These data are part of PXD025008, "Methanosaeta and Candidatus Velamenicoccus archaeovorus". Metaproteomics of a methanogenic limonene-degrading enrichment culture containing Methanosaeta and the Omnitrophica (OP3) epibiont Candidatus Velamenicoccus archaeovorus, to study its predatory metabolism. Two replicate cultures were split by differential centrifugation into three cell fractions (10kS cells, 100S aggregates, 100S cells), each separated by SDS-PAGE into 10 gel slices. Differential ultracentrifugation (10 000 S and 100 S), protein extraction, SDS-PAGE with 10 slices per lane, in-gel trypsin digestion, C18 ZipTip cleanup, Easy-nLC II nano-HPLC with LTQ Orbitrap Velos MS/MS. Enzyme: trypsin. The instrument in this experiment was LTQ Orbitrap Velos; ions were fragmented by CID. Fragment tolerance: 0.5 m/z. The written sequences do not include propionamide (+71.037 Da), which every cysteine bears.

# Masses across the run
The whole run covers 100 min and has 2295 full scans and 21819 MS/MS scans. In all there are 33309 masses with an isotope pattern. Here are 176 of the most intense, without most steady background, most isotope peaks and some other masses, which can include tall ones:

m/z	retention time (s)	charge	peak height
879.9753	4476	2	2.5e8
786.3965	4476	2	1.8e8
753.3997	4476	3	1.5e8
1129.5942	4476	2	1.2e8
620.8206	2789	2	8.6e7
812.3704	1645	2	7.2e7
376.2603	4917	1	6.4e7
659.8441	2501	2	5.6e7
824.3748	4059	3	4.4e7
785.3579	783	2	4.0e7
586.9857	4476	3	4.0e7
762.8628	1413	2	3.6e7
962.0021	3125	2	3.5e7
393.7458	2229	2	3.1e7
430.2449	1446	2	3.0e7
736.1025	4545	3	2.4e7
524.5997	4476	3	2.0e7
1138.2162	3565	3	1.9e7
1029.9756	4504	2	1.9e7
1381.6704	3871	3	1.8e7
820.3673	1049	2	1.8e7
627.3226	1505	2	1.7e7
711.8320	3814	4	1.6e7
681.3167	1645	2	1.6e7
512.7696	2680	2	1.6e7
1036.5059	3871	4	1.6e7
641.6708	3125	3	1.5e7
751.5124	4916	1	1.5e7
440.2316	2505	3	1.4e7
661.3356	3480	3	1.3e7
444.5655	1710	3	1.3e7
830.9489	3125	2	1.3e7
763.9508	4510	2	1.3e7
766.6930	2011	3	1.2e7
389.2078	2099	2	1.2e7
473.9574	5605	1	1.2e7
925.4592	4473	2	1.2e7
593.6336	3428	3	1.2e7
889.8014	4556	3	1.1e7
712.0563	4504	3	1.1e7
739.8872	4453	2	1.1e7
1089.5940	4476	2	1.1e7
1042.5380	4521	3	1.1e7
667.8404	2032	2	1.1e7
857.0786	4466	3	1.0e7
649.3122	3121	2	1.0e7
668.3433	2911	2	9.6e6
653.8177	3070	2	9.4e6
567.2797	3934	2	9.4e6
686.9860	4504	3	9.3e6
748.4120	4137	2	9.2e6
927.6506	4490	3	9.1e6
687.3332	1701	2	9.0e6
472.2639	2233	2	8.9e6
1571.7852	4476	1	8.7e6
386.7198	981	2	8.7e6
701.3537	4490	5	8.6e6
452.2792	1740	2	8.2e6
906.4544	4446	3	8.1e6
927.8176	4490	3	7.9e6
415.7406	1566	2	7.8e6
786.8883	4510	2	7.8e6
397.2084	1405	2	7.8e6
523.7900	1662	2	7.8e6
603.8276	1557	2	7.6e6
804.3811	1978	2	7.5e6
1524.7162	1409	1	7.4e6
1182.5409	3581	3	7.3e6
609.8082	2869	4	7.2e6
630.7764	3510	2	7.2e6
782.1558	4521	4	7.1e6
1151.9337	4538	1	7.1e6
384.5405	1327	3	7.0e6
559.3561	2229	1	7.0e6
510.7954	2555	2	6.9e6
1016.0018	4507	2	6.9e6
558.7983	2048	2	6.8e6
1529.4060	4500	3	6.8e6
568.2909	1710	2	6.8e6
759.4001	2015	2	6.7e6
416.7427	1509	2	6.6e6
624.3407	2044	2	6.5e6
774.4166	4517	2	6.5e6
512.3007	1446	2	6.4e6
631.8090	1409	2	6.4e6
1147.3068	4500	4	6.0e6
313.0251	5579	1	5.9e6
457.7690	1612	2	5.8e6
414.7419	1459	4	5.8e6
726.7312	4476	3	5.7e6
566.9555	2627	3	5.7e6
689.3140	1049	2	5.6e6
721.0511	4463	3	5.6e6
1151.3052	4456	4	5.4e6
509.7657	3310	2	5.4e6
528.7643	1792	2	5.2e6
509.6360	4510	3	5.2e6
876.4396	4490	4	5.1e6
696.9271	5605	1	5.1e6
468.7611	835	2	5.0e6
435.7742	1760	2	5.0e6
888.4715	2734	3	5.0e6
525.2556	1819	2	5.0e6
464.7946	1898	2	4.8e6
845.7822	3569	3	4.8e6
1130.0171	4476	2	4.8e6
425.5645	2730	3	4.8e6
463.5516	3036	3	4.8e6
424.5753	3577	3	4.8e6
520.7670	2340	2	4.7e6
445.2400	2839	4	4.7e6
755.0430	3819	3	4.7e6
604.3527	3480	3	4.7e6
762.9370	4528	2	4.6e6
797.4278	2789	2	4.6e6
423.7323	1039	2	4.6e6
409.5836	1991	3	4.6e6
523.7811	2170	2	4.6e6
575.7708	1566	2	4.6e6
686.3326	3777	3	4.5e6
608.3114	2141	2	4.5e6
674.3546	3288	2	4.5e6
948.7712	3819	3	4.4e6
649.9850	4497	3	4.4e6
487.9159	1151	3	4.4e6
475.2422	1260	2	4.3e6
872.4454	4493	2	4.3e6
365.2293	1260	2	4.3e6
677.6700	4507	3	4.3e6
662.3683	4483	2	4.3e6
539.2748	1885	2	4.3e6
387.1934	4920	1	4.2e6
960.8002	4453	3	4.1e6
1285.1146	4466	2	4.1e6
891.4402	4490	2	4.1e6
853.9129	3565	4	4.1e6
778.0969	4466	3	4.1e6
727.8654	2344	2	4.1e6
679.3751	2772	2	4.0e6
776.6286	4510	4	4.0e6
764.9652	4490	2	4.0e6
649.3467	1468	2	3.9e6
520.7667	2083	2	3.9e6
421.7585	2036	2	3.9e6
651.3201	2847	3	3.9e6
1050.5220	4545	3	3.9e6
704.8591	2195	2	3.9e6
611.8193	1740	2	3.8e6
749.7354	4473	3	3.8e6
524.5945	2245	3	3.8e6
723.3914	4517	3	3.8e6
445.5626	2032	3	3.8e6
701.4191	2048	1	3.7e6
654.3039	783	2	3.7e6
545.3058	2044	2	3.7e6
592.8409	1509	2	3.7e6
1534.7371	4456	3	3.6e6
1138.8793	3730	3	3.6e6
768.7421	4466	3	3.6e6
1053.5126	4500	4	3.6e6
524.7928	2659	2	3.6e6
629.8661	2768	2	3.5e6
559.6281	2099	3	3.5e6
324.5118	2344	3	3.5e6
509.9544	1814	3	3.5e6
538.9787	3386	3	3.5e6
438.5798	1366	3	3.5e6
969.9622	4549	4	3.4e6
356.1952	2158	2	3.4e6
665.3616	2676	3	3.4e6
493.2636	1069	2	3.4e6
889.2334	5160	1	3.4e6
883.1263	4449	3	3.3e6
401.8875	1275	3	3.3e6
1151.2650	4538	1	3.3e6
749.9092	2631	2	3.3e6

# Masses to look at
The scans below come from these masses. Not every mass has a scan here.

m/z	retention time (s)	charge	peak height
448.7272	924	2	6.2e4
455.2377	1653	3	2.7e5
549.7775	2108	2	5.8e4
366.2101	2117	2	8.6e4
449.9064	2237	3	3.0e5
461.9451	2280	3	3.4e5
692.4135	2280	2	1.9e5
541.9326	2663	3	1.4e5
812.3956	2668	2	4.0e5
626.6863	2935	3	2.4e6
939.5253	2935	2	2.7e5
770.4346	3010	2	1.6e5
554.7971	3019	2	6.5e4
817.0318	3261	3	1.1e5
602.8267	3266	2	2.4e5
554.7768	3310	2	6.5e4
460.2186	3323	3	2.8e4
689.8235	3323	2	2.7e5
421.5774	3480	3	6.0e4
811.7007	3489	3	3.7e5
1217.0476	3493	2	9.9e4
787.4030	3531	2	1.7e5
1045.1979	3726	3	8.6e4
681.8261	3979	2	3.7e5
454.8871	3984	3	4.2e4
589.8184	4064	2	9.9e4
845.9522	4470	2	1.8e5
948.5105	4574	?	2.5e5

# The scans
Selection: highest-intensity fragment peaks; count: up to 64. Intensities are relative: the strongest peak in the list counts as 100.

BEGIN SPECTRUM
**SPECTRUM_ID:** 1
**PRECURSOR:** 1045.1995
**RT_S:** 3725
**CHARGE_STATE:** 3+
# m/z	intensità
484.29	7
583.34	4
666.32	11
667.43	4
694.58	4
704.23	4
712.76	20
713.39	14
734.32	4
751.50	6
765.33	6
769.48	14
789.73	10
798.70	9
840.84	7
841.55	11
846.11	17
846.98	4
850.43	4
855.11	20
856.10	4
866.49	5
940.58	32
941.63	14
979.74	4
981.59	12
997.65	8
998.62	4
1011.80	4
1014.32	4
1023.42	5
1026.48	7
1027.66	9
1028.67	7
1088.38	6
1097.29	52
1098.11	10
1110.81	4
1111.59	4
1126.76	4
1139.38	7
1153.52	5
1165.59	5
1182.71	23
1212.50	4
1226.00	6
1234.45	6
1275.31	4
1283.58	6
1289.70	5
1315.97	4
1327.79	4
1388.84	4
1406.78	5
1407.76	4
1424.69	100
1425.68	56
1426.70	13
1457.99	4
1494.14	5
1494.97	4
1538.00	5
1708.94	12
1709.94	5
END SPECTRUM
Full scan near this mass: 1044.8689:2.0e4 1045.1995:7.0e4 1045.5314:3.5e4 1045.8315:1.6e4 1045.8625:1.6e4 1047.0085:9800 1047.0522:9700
Best match: VEEVKGGQIPQLTDTLPDTNMTVYDQIK with an M+1 precursor
Match probability: 0.99
Fragment ions:
583.34 b11++
666.32 y5
667.43 y5 isotope
765.33 y6
769.48 y13++
789.73 b15-H2O++
798.70 b15++
846.11 b16-H2O++
855.11 b16++
866.49 y7
940.58 b9
941.63 b9 isotope
997.65 y8
998.62 y8 isotope
1097.29 y19++
1153.52 y20++
1165.59 b11
1212.50 y10
1327.79 y11
1406.78 y12-H2O
1424.69 y12
1425.68 y12 isotope
1708.94 b16
1709.94 b16 isotope

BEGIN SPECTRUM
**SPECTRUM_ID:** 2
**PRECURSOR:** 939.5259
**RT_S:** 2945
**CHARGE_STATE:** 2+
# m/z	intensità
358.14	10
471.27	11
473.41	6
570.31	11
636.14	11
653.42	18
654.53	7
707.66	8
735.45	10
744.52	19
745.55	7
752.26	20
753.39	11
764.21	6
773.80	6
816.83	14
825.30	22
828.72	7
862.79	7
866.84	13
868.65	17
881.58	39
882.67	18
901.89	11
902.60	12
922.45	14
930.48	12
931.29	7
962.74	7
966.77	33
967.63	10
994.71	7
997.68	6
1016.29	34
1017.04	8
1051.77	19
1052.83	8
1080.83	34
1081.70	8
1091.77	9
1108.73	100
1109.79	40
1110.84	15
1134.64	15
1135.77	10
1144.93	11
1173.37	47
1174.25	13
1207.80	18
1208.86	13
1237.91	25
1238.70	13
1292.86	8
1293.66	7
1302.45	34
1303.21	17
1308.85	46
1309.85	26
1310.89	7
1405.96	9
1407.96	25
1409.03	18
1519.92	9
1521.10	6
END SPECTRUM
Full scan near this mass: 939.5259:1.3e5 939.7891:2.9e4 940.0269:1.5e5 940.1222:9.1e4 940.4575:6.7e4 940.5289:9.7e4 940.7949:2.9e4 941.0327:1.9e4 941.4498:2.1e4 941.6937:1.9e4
Best match: NDQIVTVGGIHGTIINVK
Match probability: 0.99
Fragment ions:
358.14 b3
471.27 b4
473.41 y4
570.31 b5
653.42 b6-H2O
744.52 y7
745.55 y7 isotope
825.30 y16++
881.58 y8
882.67 y8 isotope
930.48 prec-H2O++
994.71 y9
997.68 b10
1051.77 y10
1052.83 y10 isotope
1091.77 y11-NH3
1108.73 y11
1109.79 y11 isotope
1134.64 b11
1135.77 b11 isotope
1207.80 y12
1208.86 y12 isotope
1292.86 b13
1293.66 b13 isotope
1308.85 y13
1309.85 y13 isotope
1405.96 b14
1407.96 y14
1409.03 y14 isotope

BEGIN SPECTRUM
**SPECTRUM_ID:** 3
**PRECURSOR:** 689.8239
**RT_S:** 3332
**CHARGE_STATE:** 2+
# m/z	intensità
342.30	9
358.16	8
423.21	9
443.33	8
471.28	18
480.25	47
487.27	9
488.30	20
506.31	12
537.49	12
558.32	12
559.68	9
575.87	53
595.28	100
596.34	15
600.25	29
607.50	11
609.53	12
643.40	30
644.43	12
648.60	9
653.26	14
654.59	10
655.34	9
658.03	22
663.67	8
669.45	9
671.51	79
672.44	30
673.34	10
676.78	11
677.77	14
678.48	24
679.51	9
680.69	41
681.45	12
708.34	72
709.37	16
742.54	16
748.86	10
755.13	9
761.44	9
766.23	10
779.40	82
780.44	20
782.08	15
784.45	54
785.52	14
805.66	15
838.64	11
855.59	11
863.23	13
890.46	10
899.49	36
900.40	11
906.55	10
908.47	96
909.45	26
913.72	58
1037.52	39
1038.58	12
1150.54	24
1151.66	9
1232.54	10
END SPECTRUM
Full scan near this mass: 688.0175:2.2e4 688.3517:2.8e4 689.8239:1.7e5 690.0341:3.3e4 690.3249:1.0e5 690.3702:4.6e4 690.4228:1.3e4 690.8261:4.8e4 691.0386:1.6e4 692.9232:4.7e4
Best match: LDLEEALDGM(+15.99)EK
Match probability: 0.99
Fragment ions:
342.30 b3
423.21 y3
443.33 a4
471.28 b4
480.25 y4
575.87 y10++
595.28 y5
596.34 y5 isotope
600.25 b5
643.40 a6
653.26 b6-H2O
671.51 b6
672.44 b6 isotope
680.69 prec-H2O++
708.34 y6
709.37 y6 isotope
779.40 y7
780.44 y7 isotope
784.45 b7
785.52 b7 isotope
890.46 y8-H2O
899.49 b8
900.40 b8 isotope
908.47 y8
909.45 y8 isotope
1037.52 y9
1038.58 y9 isotope
1150.54 y10
1151.66 y10 isotope
1232.54 b11

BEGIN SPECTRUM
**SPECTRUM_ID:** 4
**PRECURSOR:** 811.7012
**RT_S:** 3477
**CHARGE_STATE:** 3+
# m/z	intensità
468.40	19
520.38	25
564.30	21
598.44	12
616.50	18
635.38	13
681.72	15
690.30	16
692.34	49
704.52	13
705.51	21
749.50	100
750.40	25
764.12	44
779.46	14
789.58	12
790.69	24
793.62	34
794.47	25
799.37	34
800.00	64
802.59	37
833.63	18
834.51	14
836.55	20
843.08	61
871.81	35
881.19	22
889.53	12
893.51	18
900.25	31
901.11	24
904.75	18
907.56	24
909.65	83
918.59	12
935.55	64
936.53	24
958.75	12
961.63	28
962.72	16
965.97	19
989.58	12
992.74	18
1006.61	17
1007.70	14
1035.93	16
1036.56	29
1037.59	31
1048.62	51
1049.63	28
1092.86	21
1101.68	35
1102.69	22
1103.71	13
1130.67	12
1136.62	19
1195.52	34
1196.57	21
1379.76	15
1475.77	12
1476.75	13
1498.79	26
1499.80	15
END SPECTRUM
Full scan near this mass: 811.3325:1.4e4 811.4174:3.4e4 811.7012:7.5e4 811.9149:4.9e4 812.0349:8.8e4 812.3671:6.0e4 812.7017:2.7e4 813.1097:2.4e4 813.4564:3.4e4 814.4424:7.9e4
Best match: GVASSTLGYAGGDGSFAWGGANSMGR
Match probability: 0.99
Fragment ions:
468.40 y9++
564.30 y5
598.44 b7-H2O
616.50 b7
635.38 y6
692.34 y7
705.51 b16-H2O++
749.50 y8
750.40 y8 isotope
764.12 y16++
799.37 y17++
836.55 b9
843.08 b18++
871.81 b19++
881.19 y18++
889.53 b10-H2O
900.25 b20++
907.56 b10
909.65 y19++
935.55 y9
936.53 y9 isotope
965.97 y20++
992.74 b22++
1006.61 y10
1101.68 b24++
1136.62 b13
1498.79 b17
1499.80 b17 isotope

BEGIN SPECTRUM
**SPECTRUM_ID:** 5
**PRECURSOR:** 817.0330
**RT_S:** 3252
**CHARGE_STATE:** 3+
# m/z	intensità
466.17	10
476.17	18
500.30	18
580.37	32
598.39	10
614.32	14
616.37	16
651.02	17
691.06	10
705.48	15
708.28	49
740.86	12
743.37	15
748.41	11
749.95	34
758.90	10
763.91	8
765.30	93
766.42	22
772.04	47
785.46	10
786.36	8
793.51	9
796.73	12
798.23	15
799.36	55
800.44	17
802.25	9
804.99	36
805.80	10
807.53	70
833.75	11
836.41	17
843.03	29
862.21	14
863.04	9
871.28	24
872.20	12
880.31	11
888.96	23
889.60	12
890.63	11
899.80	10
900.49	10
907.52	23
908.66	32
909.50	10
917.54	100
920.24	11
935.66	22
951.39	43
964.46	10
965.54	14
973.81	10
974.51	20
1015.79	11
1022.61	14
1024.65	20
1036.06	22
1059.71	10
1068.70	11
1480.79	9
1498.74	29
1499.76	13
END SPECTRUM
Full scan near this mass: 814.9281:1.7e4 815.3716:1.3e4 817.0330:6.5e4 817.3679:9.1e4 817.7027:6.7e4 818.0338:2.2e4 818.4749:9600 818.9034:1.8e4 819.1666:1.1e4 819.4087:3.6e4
Against scan 4, this peptide measures about 16.00 Da heavier. Recurring here: that scan's b7, b9, b10, b17, b18++ and b20++. Shifted by that mass, divided by the ion's charge: that scan's y5 to 580.37, y7 to 708.28, y8 to 765.30, y9 to 951.39, y9++ to 476.17.
Best match: GVASSTLGYAGGDGSFAWGGANSM(+15.99)GR
Match probability: 0.99
Fragment ions:
466.17 y4
476.17 y9++
580.37 y5
598.39 b7-H2O
616.37 b7
705.48 b16-H2O++
708.28 y7
740.86 b17-H2O++
743.37 y15++
749.95 b17++
765.30 y8
766.42 y8 isotope
772.04 y16++
807.53 y17++
836.41 b9
843.03 b18++
871.28 b19++
888.96 y18++
899.80 b20++
907.52 b10
917.54 y19++
935.66 b21++
951.39 y9
964.46 b11
973.81 y20++
1022.61 y10
1024.65 y21++
1036.06 b23++
1498.74 b17
1499.76 b17 isotope

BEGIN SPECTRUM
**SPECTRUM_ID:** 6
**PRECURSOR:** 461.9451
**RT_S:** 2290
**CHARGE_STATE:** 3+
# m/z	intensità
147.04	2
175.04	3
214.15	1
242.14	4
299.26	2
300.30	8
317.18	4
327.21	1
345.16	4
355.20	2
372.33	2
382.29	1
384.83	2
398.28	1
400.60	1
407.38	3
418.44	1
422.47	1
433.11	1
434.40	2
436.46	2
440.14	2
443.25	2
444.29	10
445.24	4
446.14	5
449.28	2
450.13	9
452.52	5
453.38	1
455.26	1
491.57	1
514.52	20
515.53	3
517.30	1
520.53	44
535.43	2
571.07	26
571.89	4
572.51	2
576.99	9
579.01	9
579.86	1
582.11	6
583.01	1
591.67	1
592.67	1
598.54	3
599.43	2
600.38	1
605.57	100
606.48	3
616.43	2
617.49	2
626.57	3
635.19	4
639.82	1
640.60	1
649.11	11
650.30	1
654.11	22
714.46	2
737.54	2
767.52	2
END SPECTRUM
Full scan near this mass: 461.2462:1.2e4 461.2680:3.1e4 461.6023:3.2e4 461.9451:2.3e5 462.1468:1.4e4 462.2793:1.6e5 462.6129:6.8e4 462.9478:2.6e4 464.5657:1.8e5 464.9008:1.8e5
Best match: SSGILIVDVKPQK
Match probability: 0.99
Fragment ions:
175.04 b2
300.30 y5++
317.18 a4
345.16 b4
355.20 y3-NH3
407.38 y7++
440.14 b5-H2O
520.53 y9++
571.07 b6
571.89 b6 isotope
576.99 y10++
605.57 y11++
649.11 y12++
714.46 y6

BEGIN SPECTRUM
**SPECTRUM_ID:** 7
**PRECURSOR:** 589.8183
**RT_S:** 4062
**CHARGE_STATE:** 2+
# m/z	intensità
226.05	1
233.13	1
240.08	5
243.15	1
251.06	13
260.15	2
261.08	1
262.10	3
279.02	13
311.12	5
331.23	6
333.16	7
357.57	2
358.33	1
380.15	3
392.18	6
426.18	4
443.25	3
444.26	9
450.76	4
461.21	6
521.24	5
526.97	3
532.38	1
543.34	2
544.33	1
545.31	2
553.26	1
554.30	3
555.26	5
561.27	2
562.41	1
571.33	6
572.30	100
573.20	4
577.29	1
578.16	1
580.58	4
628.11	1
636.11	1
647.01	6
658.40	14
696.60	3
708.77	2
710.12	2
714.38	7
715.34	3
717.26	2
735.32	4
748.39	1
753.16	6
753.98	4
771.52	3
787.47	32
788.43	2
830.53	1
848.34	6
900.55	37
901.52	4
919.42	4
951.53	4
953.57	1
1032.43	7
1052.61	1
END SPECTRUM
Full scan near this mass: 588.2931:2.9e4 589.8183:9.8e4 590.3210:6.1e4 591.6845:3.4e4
Best match: DYLEDVIALK
Match probability: 0.99
Fragment ions:
251.06 a2
260.15 y2
262.10 b2-NH3
279.02 b2
331.23 y3
392.18 b3
444.26 y4
450.76 y8++
521.24 b4
658.40 y6
735.32 b6
787.47 y7
788.43 y7 isotope
848.34 b7
900.55 y8
919.42 b8
1032.43 b9

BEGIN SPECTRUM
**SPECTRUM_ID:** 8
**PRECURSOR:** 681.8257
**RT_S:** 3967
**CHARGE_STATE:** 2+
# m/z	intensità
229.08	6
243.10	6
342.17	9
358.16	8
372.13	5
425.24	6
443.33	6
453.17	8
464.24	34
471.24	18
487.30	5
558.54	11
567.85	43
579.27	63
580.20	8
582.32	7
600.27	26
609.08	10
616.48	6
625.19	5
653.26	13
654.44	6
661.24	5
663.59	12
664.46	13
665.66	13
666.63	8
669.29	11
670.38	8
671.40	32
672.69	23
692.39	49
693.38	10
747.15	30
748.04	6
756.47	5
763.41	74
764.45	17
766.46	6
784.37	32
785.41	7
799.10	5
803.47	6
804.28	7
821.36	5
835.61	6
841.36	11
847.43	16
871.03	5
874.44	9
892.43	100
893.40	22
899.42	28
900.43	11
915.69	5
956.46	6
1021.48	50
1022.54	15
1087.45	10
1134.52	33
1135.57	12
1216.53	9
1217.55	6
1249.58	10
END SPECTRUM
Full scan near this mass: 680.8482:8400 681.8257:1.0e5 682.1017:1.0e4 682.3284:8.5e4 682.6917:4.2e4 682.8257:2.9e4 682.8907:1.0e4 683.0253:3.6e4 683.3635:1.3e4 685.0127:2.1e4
Compared with scan 3, the neutral mass is about 16.00 Da lighter. Recurring here: that scan's b3, b4, b5, b6, b7 and b8. Shifted by that mass: that scan's b11 to 1216.53, y4 to 464.24, y5 to 579.27, y6 to 692.39, y7 to 763.41.
Best match: LDLEEALDGMEK
Match probability: 0.99
Fragment ions:
229.08 b2
342.17 b3
443.33 a4
453.17 b4-H2O
464.24 y4
471.24 b4
567.85 y10++
579.27 y5
580.20 y5 isotope
582.32 b5-H2O
600.27 b5
653.26 b6-H2O
654.44 b6-H2O isotope
671.40 b6
672.69 prec-H2O++
692.39 y6
693.38 y6 isotope
756.47 a7
763.41 y7
764.45 y7 isotope
766.46 b7-H2O
784.37 b7
785.41 b7 isotope
874.44 y8-H2O
892.43 y8
893.40 y8 isotope
899.42 b8
900.43 b8 isotope
956.46 b9
1021.48 y9
1022.54 y9 isotope
1087.45 b10
1134.52 y10
1135.57 y10 isotope
1216.53 b11
1217.55 b11 isotope
1249.58 y11

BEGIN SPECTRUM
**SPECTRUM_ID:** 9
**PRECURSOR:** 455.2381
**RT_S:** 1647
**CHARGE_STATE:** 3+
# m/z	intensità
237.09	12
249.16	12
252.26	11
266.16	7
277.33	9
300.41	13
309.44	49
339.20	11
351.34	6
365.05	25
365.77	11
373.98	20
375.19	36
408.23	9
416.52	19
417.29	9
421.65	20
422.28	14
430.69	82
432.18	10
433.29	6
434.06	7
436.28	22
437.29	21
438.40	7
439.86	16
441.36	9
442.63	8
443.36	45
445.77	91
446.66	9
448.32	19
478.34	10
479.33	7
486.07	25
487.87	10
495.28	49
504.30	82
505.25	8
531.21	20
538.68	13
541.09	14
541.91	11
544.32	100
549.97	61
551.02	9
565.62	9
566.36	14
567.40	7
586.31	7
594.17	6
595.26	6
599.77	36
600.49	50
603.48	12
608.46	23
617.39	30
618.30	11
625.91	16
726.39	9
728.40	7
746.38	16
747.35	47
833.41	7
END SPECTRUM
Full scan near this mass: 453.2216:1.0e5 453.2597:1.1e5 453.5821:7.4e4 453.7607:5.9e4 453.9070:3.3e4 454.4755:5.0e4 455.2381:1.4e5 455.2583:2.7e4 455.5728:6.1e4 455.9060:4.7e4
Best match: RQM(+15.99)VSELESLR
Match probability: 0.99
Fragment ions:
266.16 b4++
309.44 y5++
373.98 y6++ or b6++
375.19 y3
430.69 b7++
432.18 b3
495.28 b8++
504.30 y4
505.25 y4 isotope
531.21 b4
538.68 b9++
586.31 b10-H2O++
617.39 y5
728.40 y6-H2O
746.38 y6
747.35 b6
833.41 y7

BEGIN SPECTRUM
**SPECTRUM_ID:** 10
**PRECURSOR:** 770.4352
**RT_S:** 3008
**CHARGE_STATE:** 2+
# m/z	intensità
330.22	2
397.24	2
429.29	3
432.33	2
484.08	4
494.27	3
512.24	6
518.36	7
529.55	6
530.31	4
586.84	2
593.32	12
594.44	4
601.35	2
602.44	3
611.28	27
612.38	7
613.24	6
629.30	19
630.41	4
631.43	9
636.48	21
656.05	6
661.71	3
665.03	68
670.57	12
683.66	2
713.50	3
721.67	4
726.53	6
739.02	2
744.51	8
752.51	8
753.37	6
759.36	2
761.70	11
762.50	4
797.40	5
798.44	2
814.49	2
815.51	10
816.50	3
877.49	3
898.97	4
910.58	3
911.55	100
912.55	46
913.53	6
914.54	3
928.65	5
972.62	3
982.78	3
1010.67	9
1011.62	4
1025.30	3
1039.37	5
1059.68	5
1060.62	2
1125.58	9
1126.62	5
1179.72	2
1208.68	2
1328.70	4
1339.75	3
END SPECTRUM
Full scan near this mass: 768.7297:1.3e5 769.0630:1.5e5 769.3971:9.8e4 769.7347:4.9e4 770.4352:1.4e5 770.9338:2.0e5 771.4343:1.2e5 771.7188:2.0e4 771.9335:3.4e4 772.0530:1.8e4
Best match: TVTLDVPPQDIITK
Match probability: 0.90
Fragment ions:
397.24 b4-H2O
512.24 b5-H2O
601.35 a6
611.28 b6-H2O
612.38 b6-H2O isotope
629.30 b6
630.41 b6 isotope
670.57 y12++
726.53 b7
761.70 prec-H2O++
797.40 y7-NH3
798.44 y7-NH3 isotope
814.49 y7
911.55 y8
912.55 y8 isotope
1010.67 y9
1011.62 y9 isotope
1125.58 y10
1126.62 y10 isotope
1179.72 b11
1339.75 y12

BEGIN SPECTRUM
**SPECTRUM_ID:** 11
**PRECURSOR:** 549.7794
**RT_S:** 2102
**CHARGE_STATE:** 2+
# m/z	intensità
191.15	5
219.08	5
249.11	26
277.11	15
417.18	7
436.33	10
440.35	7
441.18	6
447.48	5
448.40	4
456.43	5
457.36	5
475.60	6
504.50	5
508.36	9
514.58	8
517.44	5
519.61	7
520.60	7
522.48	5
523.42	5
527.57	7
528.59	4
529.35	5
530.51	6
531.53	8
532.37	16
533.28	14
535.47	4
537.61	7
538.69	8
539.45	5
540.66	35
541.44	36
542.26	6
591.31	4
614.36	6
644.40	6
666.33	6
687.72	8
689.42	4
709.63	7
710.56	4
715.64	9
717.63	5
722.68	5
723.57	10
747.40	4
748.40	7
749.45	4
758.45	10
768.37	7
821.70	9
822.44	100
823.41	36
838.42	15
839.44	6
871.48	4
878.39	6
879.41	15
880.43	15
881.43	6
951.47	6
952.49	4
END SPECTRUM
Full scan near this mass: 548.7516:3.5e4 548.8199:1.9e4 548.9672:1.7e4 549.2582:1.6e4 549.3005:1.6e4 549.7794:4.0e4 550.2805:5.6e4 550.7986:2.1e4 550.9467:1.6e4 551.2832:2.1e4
Best match: YISNLMETK
Match probability: 0.80
Lower-ranked matches: none of these 0.20
Fragment ions:
249.11 a2
277.11 b2
508.36 y4
540.66 prec-H2O++
591.31 b5
822.44 y7
823.41 y7 isotope

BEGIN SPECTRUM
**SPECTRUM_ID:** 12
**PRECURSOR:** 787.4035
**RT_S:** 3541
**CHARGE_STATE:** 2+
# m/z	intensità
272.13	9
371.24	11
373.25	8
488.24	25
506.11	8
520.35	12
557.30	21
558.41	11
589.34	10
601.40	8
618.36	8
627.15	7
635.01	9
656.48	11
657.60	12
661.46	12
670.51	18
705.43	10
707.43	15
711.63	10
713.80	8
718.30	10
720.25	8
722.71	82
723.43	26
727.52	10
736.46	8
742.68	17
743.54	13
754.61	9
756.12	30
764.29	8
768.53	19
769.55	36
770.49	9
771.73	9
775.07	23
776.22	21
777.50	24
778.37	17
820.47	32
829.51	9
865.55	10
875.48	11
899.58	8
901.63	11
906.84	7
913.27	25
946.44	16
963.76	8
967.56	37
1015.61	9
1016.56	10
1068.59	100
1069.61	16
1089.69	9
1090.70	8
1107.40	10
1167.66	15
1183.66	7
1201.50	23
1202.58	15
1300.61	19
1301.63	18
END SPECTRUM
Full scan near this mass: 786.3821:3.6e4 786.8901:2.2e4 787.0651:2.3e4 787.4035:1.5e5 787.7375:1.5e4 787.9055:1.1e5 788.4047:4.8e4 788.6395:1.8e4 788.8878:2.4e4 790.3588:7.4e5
Best match: AYATVTFDNAFVVR
Match probability: 0.99
Fragment ions:
373.25 y3
488.24 b5-H2O
520.35 y4
589.34 b6-H2O
635.01 y11++
670.51 y12++
705.43 y6
736.46 b7-H2O
820.47 y7
967.56 y8
1068.59 y9
1069.61 y9 isotope
1167.66 y10
1183.66 b11-H2O
1201.50 b11
1202.58 b11 isotope
1300.61 b12
1301.63 b12 isotope

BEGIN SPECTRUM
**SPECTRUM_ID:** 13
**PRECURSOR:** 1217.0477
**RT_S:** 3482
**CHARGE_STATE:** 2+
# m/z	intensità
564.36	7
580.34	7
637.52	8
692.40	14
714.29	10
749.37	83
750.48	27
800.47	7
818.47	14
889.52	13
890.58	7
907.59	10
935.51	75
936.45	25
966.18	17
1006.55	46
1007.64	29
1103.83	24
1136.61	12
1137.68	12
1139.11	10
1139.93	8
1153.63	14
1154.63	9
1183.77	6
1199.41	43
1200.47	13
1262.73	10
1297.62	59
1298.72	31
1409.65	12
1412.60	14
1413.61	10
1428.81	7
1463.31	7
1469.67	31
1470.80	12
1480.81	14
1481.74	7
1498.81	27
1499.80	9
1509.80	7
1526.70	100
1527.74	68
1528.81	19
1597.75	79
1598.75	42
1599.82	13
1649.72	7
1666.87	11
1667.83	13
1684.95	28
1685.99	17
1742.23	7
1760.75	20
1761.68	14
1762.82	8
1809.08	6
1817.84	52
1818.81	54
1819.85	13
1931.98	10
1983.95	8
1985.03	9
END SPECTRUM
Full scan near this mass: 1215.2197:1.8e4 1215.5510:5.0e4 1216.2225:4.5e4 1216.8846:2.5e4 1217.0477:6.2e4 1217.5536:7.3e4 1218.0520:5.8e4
Same neutral mass as scan 4, at another charge and at about the same time. Shared peaks include scan 4's b13, b17, y5, y7, y8, y9, y10 and y20++.
Best match: GVASSTLGYAGGDGSFAWGGANSMGR
Match probability: 0.99
Fragment ions:
564.36 y5
692.40 y7
749.37 y8
750.48 y8 isotope
818.47 b9-H2O
889.52 b10-H2O
890.58 b10-H2O isotope
907.59 b10
935.51 y9
936.45 y9 isotope
966.18 y20++
1006.55 y10
1007.64 y10 isotope
1103.83 y23++
1136.61 b13
1139.11 y24++
1153.63 y11
1154.63 y11 isotope
1297.62 y13
1298.72 y13 isotope
1409.65 b16-H2O
1412.60 y14
1413.61 y14 isotope
1469.67 y15
1470.80 y15 isotope
1480.81 b17-H2O
1498.81 b17
1499.80 b17 isotope
1509.80 y16-NH3
1526.70 y16
1527.74 y16 isotope
1597.75 y17
1598.75 y17 isotope
1666.87 b18-H2O
1684.95 b18
1685.99 b18 isotope
1760.75 y18
1761.68 y18 isotope
1817.84 y19
1818.81 y19 isotope
1983.95 b22
1985.03 b22 isotope

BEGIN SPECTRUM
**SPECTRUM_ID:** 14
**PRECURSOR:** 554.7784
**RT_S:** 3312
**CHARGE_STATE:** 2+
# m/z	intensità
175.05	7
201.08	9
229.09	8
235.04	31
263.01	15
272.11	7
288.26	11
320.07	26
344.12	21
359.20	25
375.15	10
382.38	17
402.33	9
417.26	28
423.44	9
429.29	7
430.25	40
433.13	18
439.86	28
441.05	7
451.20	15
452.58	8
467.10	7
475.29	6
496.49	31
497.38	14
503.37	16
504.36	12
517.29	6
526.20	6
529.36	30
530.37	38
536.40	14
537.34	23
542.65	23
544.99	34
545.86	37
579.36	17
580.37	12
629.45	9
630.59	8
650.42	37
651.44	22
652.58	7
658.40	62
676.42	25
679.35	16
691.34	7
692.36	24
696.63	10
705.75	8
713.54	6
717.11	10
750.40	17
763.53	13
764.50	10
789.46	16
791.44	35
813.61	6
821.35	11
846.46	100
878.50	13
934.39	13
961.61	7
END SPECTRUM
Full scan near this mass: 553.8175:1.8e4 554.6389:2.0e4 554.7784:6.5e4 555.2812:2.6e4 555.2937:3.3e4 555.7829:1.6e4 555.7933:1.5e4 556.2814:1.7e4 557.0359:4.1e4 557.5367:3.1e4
Best match: DFGMQIEIR
Match probability: 0.99
Fragment ions:
175.05 y1
235.04 a2
263.01 b2
288.26 y2
320.07 b3
417.26 y3
433.13 b4-H2O
451.20 b4
530.37 y4
545.86 prec-H2O++
579.36 b5
658.40 y5
692.36 b6
789.46 y6
821.35 b7
846.46 y7
934.39 b8

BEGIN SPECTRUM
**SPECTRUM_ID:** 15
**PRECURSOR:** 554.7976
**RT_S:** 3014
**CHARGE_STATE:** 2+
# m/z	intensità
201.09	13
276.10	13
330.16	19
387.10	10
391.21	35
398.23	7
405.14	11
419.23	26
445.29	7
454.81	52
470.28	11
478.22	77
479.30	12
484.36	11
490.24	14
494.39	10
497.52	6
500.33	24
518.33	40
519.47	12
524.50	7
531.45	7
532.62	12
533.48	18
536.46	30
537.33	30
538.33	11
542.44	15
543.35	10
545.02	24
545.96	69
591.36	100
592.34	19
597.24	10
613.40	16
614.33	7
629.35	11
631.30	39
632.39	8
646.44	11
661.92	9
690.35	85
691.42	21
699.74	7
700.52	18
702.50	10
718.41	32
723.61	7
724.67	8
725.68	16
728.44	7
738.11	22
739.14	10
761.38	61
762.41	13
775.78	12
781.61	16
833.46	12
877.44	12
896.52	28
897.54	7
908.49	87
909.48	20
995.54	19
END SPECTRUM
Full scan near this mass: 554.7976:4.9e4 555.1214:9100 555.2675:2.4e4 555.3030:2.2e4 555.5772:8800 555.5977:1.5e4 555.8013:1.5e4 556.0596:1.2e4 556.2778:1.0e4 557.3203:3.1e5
Best match: LSFAVLSDEK
Match probability: 0.99
Fragment ions:
201.09 b2
276.10 y2
330.16 b3-H2O
391.21 y3
419.23 b4
454.81 y8++
478.22 y4
479.30 y4 isotope
500.33 b5-H2O
518.33 b5
519.47 b5 isotope
545.96 prec-H2O++
591.36 y5
592.34 y5 isotope
613.40 b6-H2O
614.33 b6-H2O isotope
631.30 b6
632.39 b6 isotope
690.35 y6
691.42 y6 isotope
718.41 b7
761.38 y7
762.41 y7 isotope
833.46 b8
908.49 y8
909.48 y8 isotope
995.54 y9

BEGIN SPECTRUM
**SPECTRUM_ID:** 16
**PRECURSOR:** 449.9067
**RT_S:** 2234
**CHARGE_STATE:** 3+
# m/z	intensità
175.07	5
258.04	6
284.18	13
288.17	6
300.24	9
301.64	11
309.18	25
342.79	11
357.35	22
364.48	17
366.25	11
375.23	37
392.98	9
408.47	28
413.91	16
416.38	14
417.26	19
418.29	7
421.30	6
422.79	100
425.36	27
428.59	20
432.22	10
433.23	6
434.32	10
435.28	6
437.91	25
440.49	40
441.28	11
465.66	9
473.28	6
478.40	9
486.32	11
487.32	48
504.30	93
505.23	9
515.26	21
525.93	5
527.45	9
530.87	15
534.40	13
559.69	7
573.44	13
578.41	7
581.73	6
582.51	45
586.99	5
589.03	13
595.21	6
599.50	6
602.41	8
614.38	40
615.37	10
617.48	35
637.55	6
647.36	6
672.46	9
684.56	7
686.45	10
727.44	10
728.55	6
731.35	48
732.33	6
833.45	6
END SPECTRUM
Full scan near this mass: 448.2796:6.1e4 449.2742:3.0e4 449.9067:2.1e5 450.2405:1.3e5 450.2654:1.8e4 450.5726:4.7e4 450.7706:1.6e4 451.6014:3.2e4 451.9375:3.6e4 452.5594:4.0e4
Against scan 9, this peptide measures about 15.99 Da lighter. Shared peaks include scan 9's y3, y4, y5, y5++ and y7. Shifted by that mass, divided by the ion's charge: that scan's b4 to 515.26, b6 to 731.35, b7++ to 422.79, b8++ to 487.32, b9++ to 530.87.
Best match: RQMVSELESLR
Match probability: 0.99
Fragment ions:
175.07 y1
288.17 y2
301.64 b5++
309.18 y5++
366.25 b6++
375.23 y3
413.91 b7-H2O++
417.26 y7++
422.79 b7++
478.40 b8-H2O++
486.32 y4-H2O
487.32 b8++
504.30 y4
505.23 y4 isotope
515.26 b4
530.87 b9++
578.41 b10-H2O++
602.41 b5
617.48 y5
731.35 b6
732.33 b6 isotope
833.45 y7

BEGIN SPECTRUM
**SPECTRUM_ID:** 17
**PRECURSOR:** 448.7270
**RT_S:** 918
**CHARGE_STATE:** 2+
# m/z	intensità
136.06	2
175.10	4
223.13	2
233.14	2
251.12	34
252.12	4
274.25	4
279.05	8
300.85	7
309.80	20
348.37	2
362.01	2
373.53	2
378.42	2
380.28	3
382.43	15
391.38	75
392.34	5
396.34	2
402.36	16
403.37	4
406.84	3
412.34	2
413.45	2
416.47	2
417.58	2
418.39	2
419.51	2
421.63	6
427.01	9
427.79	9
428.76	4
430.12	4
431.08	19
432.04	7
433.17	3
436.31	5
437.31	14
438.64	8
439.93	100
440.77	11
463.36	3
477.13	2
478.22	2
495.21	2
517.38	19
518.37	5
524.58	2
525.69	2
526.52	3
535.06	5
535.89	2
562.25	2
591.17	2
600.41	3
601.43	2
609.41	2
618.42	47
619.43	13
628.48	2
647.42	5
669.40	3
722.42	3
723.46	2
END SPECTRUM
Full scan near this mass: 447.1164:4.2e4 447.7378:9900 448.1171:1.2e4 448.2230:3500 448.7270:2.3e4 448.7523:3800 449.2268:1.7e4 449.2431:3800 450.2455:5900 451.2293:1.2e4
Best match: DYTDKVR
Match probability: 0.99
Fragment ions:
175.10 y1
251.12 a2
274.25 y2
279.05 b2
309.80 y5++
380.28 b3
382.43 y6-H2O++
391.38 y6++
402.36 y3
403.37 y3 isotope
439.93 prec-H2O++
477.13 b4-H2O
495.21 b4
517.38 y4
518.37 y4 isotope
600.41 y5-H2O
618.42 y5
619.43 y5 isotope
722.42 b6
723.46 b6 isotope

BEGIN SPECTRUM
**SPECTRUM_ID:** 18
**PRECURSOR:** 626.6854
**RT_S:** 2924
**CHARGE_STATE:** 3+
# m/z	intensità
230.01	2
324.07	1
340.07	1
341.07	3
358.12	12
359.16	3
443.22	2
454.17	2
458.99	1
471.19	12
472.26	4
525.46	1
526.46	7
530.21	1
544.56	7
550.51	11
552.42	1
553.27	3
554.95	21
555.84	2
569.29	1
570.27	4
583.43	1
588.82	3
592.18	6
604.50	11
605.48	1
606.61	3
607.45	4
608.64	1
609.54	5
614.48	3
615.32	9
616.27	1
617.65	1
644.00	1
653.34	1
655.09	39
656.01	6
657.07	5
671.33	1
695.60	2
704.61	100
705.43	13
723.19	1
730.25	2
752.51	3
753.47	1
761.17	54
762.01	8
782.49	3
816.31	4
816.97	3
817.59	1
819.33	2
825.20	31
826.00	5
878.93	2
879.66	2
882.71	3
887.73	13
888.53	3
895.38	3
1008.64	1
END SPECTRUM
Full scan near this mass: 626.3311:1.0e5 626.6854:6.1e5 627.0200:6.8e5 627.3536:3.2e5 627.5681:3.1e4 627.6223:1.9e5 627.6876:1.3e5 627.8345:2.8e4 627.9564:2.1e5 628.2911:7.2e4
Same neutral mass as scan 2, in a different charge state and at about the same time. The peaks in common include scan 2's b3, b4, b5 and y16++.
Best match: NDQIVTVGGIHGTIINVK
Match probability: 0.99
Fragment ions:
341.07 b3-NH3
358.12 b3
359.16 b3 isotope
454.17 b4-NH3
471.19 b4
472.26 b4 isotope
526.46 y10++
550.51 y16+++
553.27 b5-NH3
554.95 y11++
570.27 b5
604.50 y12++
655.09 y13++
704.61 y14++
761.17 y15++
816.97 b16++
825.20 y16++
882.71 y17++

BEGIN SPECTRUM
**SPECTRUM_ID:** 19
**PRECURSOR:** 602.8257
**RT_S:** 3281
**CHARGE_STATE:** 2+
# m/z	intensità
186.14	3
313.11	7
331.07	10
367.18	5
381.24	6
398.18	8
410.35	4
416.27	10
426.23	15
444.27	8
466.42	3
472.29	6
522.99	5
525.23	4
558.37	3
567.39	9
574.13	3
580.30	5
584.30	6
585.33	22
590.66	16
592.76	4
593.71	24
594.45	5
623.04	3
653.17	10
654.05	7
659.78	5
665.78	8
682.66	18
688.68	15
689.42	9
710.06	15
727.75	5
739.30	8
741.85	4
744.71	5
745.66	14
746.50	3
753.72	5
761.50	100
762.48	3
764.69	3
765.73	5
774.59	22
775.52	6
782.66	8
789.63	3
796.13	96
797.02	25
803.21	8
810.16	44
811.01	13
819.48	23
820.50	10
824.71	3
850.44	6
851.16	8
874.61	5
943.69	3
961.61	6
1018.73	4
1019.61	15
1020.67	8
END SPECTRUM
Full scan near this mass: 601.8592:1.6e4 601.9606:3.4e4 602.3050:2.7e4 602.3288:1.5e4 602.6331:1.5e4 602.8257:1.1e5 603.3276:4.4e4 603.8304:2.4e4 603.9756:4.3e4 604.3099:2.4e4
Best match: WGSIPLQTFR
Match probability: 0.99
Fragment ions:
313.11 b3-H2O
331.07 b3
381.24 y6++
416.27 a4
426.23 b4-H2O
444.27 b4
593.71 prec-H2O++
761.50 y6
762.48 y6 isotope
874.61 y7
943.69 y8-H2O
961.61 y8
1018.73 y9

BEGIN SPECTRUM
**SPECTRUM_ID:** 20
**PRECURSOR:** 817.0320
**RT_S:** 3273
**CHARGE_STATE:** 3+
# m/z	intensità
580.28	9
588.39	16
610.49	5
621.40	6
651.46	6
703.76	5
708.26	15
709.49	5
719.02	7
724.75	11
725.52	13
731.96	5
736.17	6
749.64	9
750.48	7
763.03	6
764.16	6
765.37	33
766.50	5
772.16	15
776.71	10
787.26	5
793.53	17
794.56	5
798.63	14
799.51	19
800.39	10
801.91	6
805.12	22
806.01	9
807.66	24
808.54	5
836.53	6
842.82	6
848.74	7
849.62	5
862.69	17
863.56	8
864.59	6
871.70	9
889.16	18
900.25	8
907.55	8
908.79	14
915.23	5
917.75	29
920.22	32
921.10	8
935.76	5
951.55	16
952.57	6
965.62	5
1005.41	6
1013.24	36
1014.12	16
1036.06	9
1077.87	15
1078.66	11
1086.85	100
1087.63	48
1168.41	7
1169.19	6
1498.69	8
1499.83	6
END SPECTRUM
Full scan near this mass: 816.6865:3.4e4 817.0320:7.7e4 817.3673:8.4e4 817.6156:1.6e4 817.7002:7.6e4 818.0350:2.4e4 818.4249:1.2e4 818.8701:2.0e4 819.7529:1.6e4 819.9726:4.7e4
Same precursor as scan 5 and at about the same time. Shared peaks include scan 5's y5, y7, y8, y9, y16++, y17++, y18++ and y19++.
Best match: GVASSTLGYAGGDGSFAWGGANSM(+15.99)GR
Match probability: 0.90
Fragment ions:
580.28 y5
588.39 b14-H2O++ or a7
651.46 y6
708.26 y7
765.37 y8
766.50 y8 isotope
772.16 y16++
807.66 y17++
836.53 b9
842.82 b18++
862.69 b19-H2O++
871.70 b19++
889.16 y18++
907.55 b10
917.75 y19++
951.55 y9
952.57 y9 isotope
1005.41 y10-NH3
1036.06 b23++
1498.69 b17
1499.83 b17 isotope

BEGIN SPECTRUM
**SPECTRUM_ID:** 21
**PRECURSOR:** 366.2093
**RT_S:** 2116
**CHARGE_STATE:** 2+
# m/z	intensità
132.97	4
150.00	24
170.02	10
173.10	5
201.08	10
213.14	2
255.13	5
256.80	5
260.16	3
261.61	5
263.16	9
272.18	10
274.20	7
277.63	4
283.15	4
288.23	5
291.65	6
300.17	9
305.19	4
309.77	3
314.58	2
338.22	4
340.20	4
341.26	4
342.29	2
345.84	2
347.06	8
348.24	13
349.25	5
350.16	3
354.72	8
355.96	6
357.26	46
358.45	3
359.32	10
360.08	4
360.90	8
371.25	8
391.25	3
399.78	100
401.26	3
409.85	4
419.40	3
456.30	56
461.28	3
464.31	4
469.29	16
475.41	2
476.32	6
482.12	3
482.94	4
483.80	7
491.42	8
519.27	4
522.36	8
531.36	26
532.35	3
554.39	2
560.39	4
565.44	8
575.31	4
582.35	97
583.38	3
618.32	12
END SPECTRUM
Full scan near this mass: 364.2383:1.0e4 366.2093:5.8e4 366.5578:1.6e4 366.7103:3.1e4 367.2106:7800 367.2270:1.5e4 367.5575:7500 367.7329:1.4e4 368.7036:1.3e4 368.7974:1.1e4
Best match: no peptide assigned

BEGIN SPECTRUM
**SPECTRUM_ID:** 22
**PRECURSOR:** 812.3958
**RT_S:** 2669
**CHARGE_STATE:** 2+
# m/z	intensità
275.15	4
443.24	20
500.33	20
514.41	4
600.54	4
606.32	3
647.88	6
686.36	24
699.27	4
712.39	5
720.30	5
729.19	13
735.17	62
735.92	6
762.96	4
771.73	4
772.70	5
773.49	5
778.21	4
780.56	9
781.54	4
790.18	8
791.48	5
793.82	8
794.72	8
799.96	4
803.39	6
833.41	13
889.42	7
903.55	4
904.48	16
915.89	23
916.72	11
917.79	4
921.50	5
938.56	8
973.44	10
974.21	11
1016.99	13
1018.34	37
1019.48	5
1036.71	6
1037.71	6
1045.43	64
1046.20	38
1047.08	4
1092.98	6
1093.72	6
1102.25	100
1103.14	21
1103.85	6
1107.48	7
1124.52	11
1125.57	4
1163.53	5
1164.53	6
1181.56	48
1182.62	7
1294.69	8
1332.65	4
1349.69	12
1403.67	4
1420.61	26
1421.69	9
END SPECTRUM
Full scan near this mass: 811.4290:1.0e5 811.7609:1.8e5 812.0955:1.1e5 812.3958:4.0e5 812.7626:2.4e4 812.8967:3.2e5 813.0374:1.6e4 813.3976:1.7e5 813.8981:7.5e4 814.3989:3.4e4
Best match: VTEIYNAM(+15.99)WGPAAGK
Match probability: 0.99
Fragment ions:
275.15 y3
443.24 y5 or b4
500.33 y6
606.32 b5
647.88 y12++
686.36 y7
712.39 y13++
720.30 b6
762.96 y14++
791.48 b7
803.39 prec-H2O++
833.41 y8
904.48 y9
921.50 b8-NH3
938.56 b8
1018.34 y10
1019.48 y10 isotope
1107.48 b9-NH3
1124.52 b9
1125.57 b9 isotope
1181.56 y11
1182.62 y11 isotope
1294.69 y12
1332.65 b12-NH3
1349.69 b12
1403.67 b13-NH3
1420.61 b13
1421.69 b13 isotope

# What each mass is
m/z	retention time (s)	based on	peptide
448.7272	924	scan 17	DYTDKVR
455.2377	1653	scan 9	RQM(+15.99)VSELESLR
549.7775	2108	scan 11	YISNLMETK (uncertain)
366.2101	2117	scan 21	unlabelled
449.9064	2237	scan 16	RQMVSELESLR
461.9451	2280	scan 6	SSGILIVDVKPQK
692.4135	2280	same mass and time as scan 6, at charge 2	SSGILIVDVKPQK
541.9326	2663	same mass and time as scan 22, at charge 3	VTEIYNAM(+15.99)WGPAAGK
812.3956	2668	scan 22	VTEIYNAM(+15.99)WGPAAGK
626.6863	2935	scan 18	NDQIVTVGGIHGTIINVK
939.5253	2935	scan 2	NDQIVTVGGIHGTIINVK
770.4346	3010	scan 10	TVTLDVPPQDIITK
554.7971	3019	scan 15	LSFAVLSDEK
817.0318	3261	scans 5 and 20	GVASSTLGYAGGDGSFAWGGANSM(+15.99)GR
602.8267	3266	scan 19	WGSIPLQTFR
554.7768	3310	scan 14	DFGMQIEIR
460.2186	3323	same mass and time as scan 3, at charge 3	LDLEEALDGM(+15.99)EK
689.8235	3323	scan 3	LDLEEALDGM(+15.99)EK
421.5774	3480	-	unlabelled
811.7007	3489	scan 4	GVASSTLGYAGGDGSFAWGGANSMGR
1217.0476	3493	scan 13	GVASSTLGYAGGDGSFAWGGANSMGR
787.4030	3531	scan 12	AYATVTFDNAFVVR
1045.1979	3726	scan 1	VEEVKGGQIPQLTDTLPDTNMTVYDQIK with an M+1 precursor
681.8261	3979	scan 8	LDLEEALDGMEK
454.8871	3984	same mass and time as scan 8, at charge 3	LDLEEALDGMEK
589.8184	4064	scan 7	DYLEDVIALK
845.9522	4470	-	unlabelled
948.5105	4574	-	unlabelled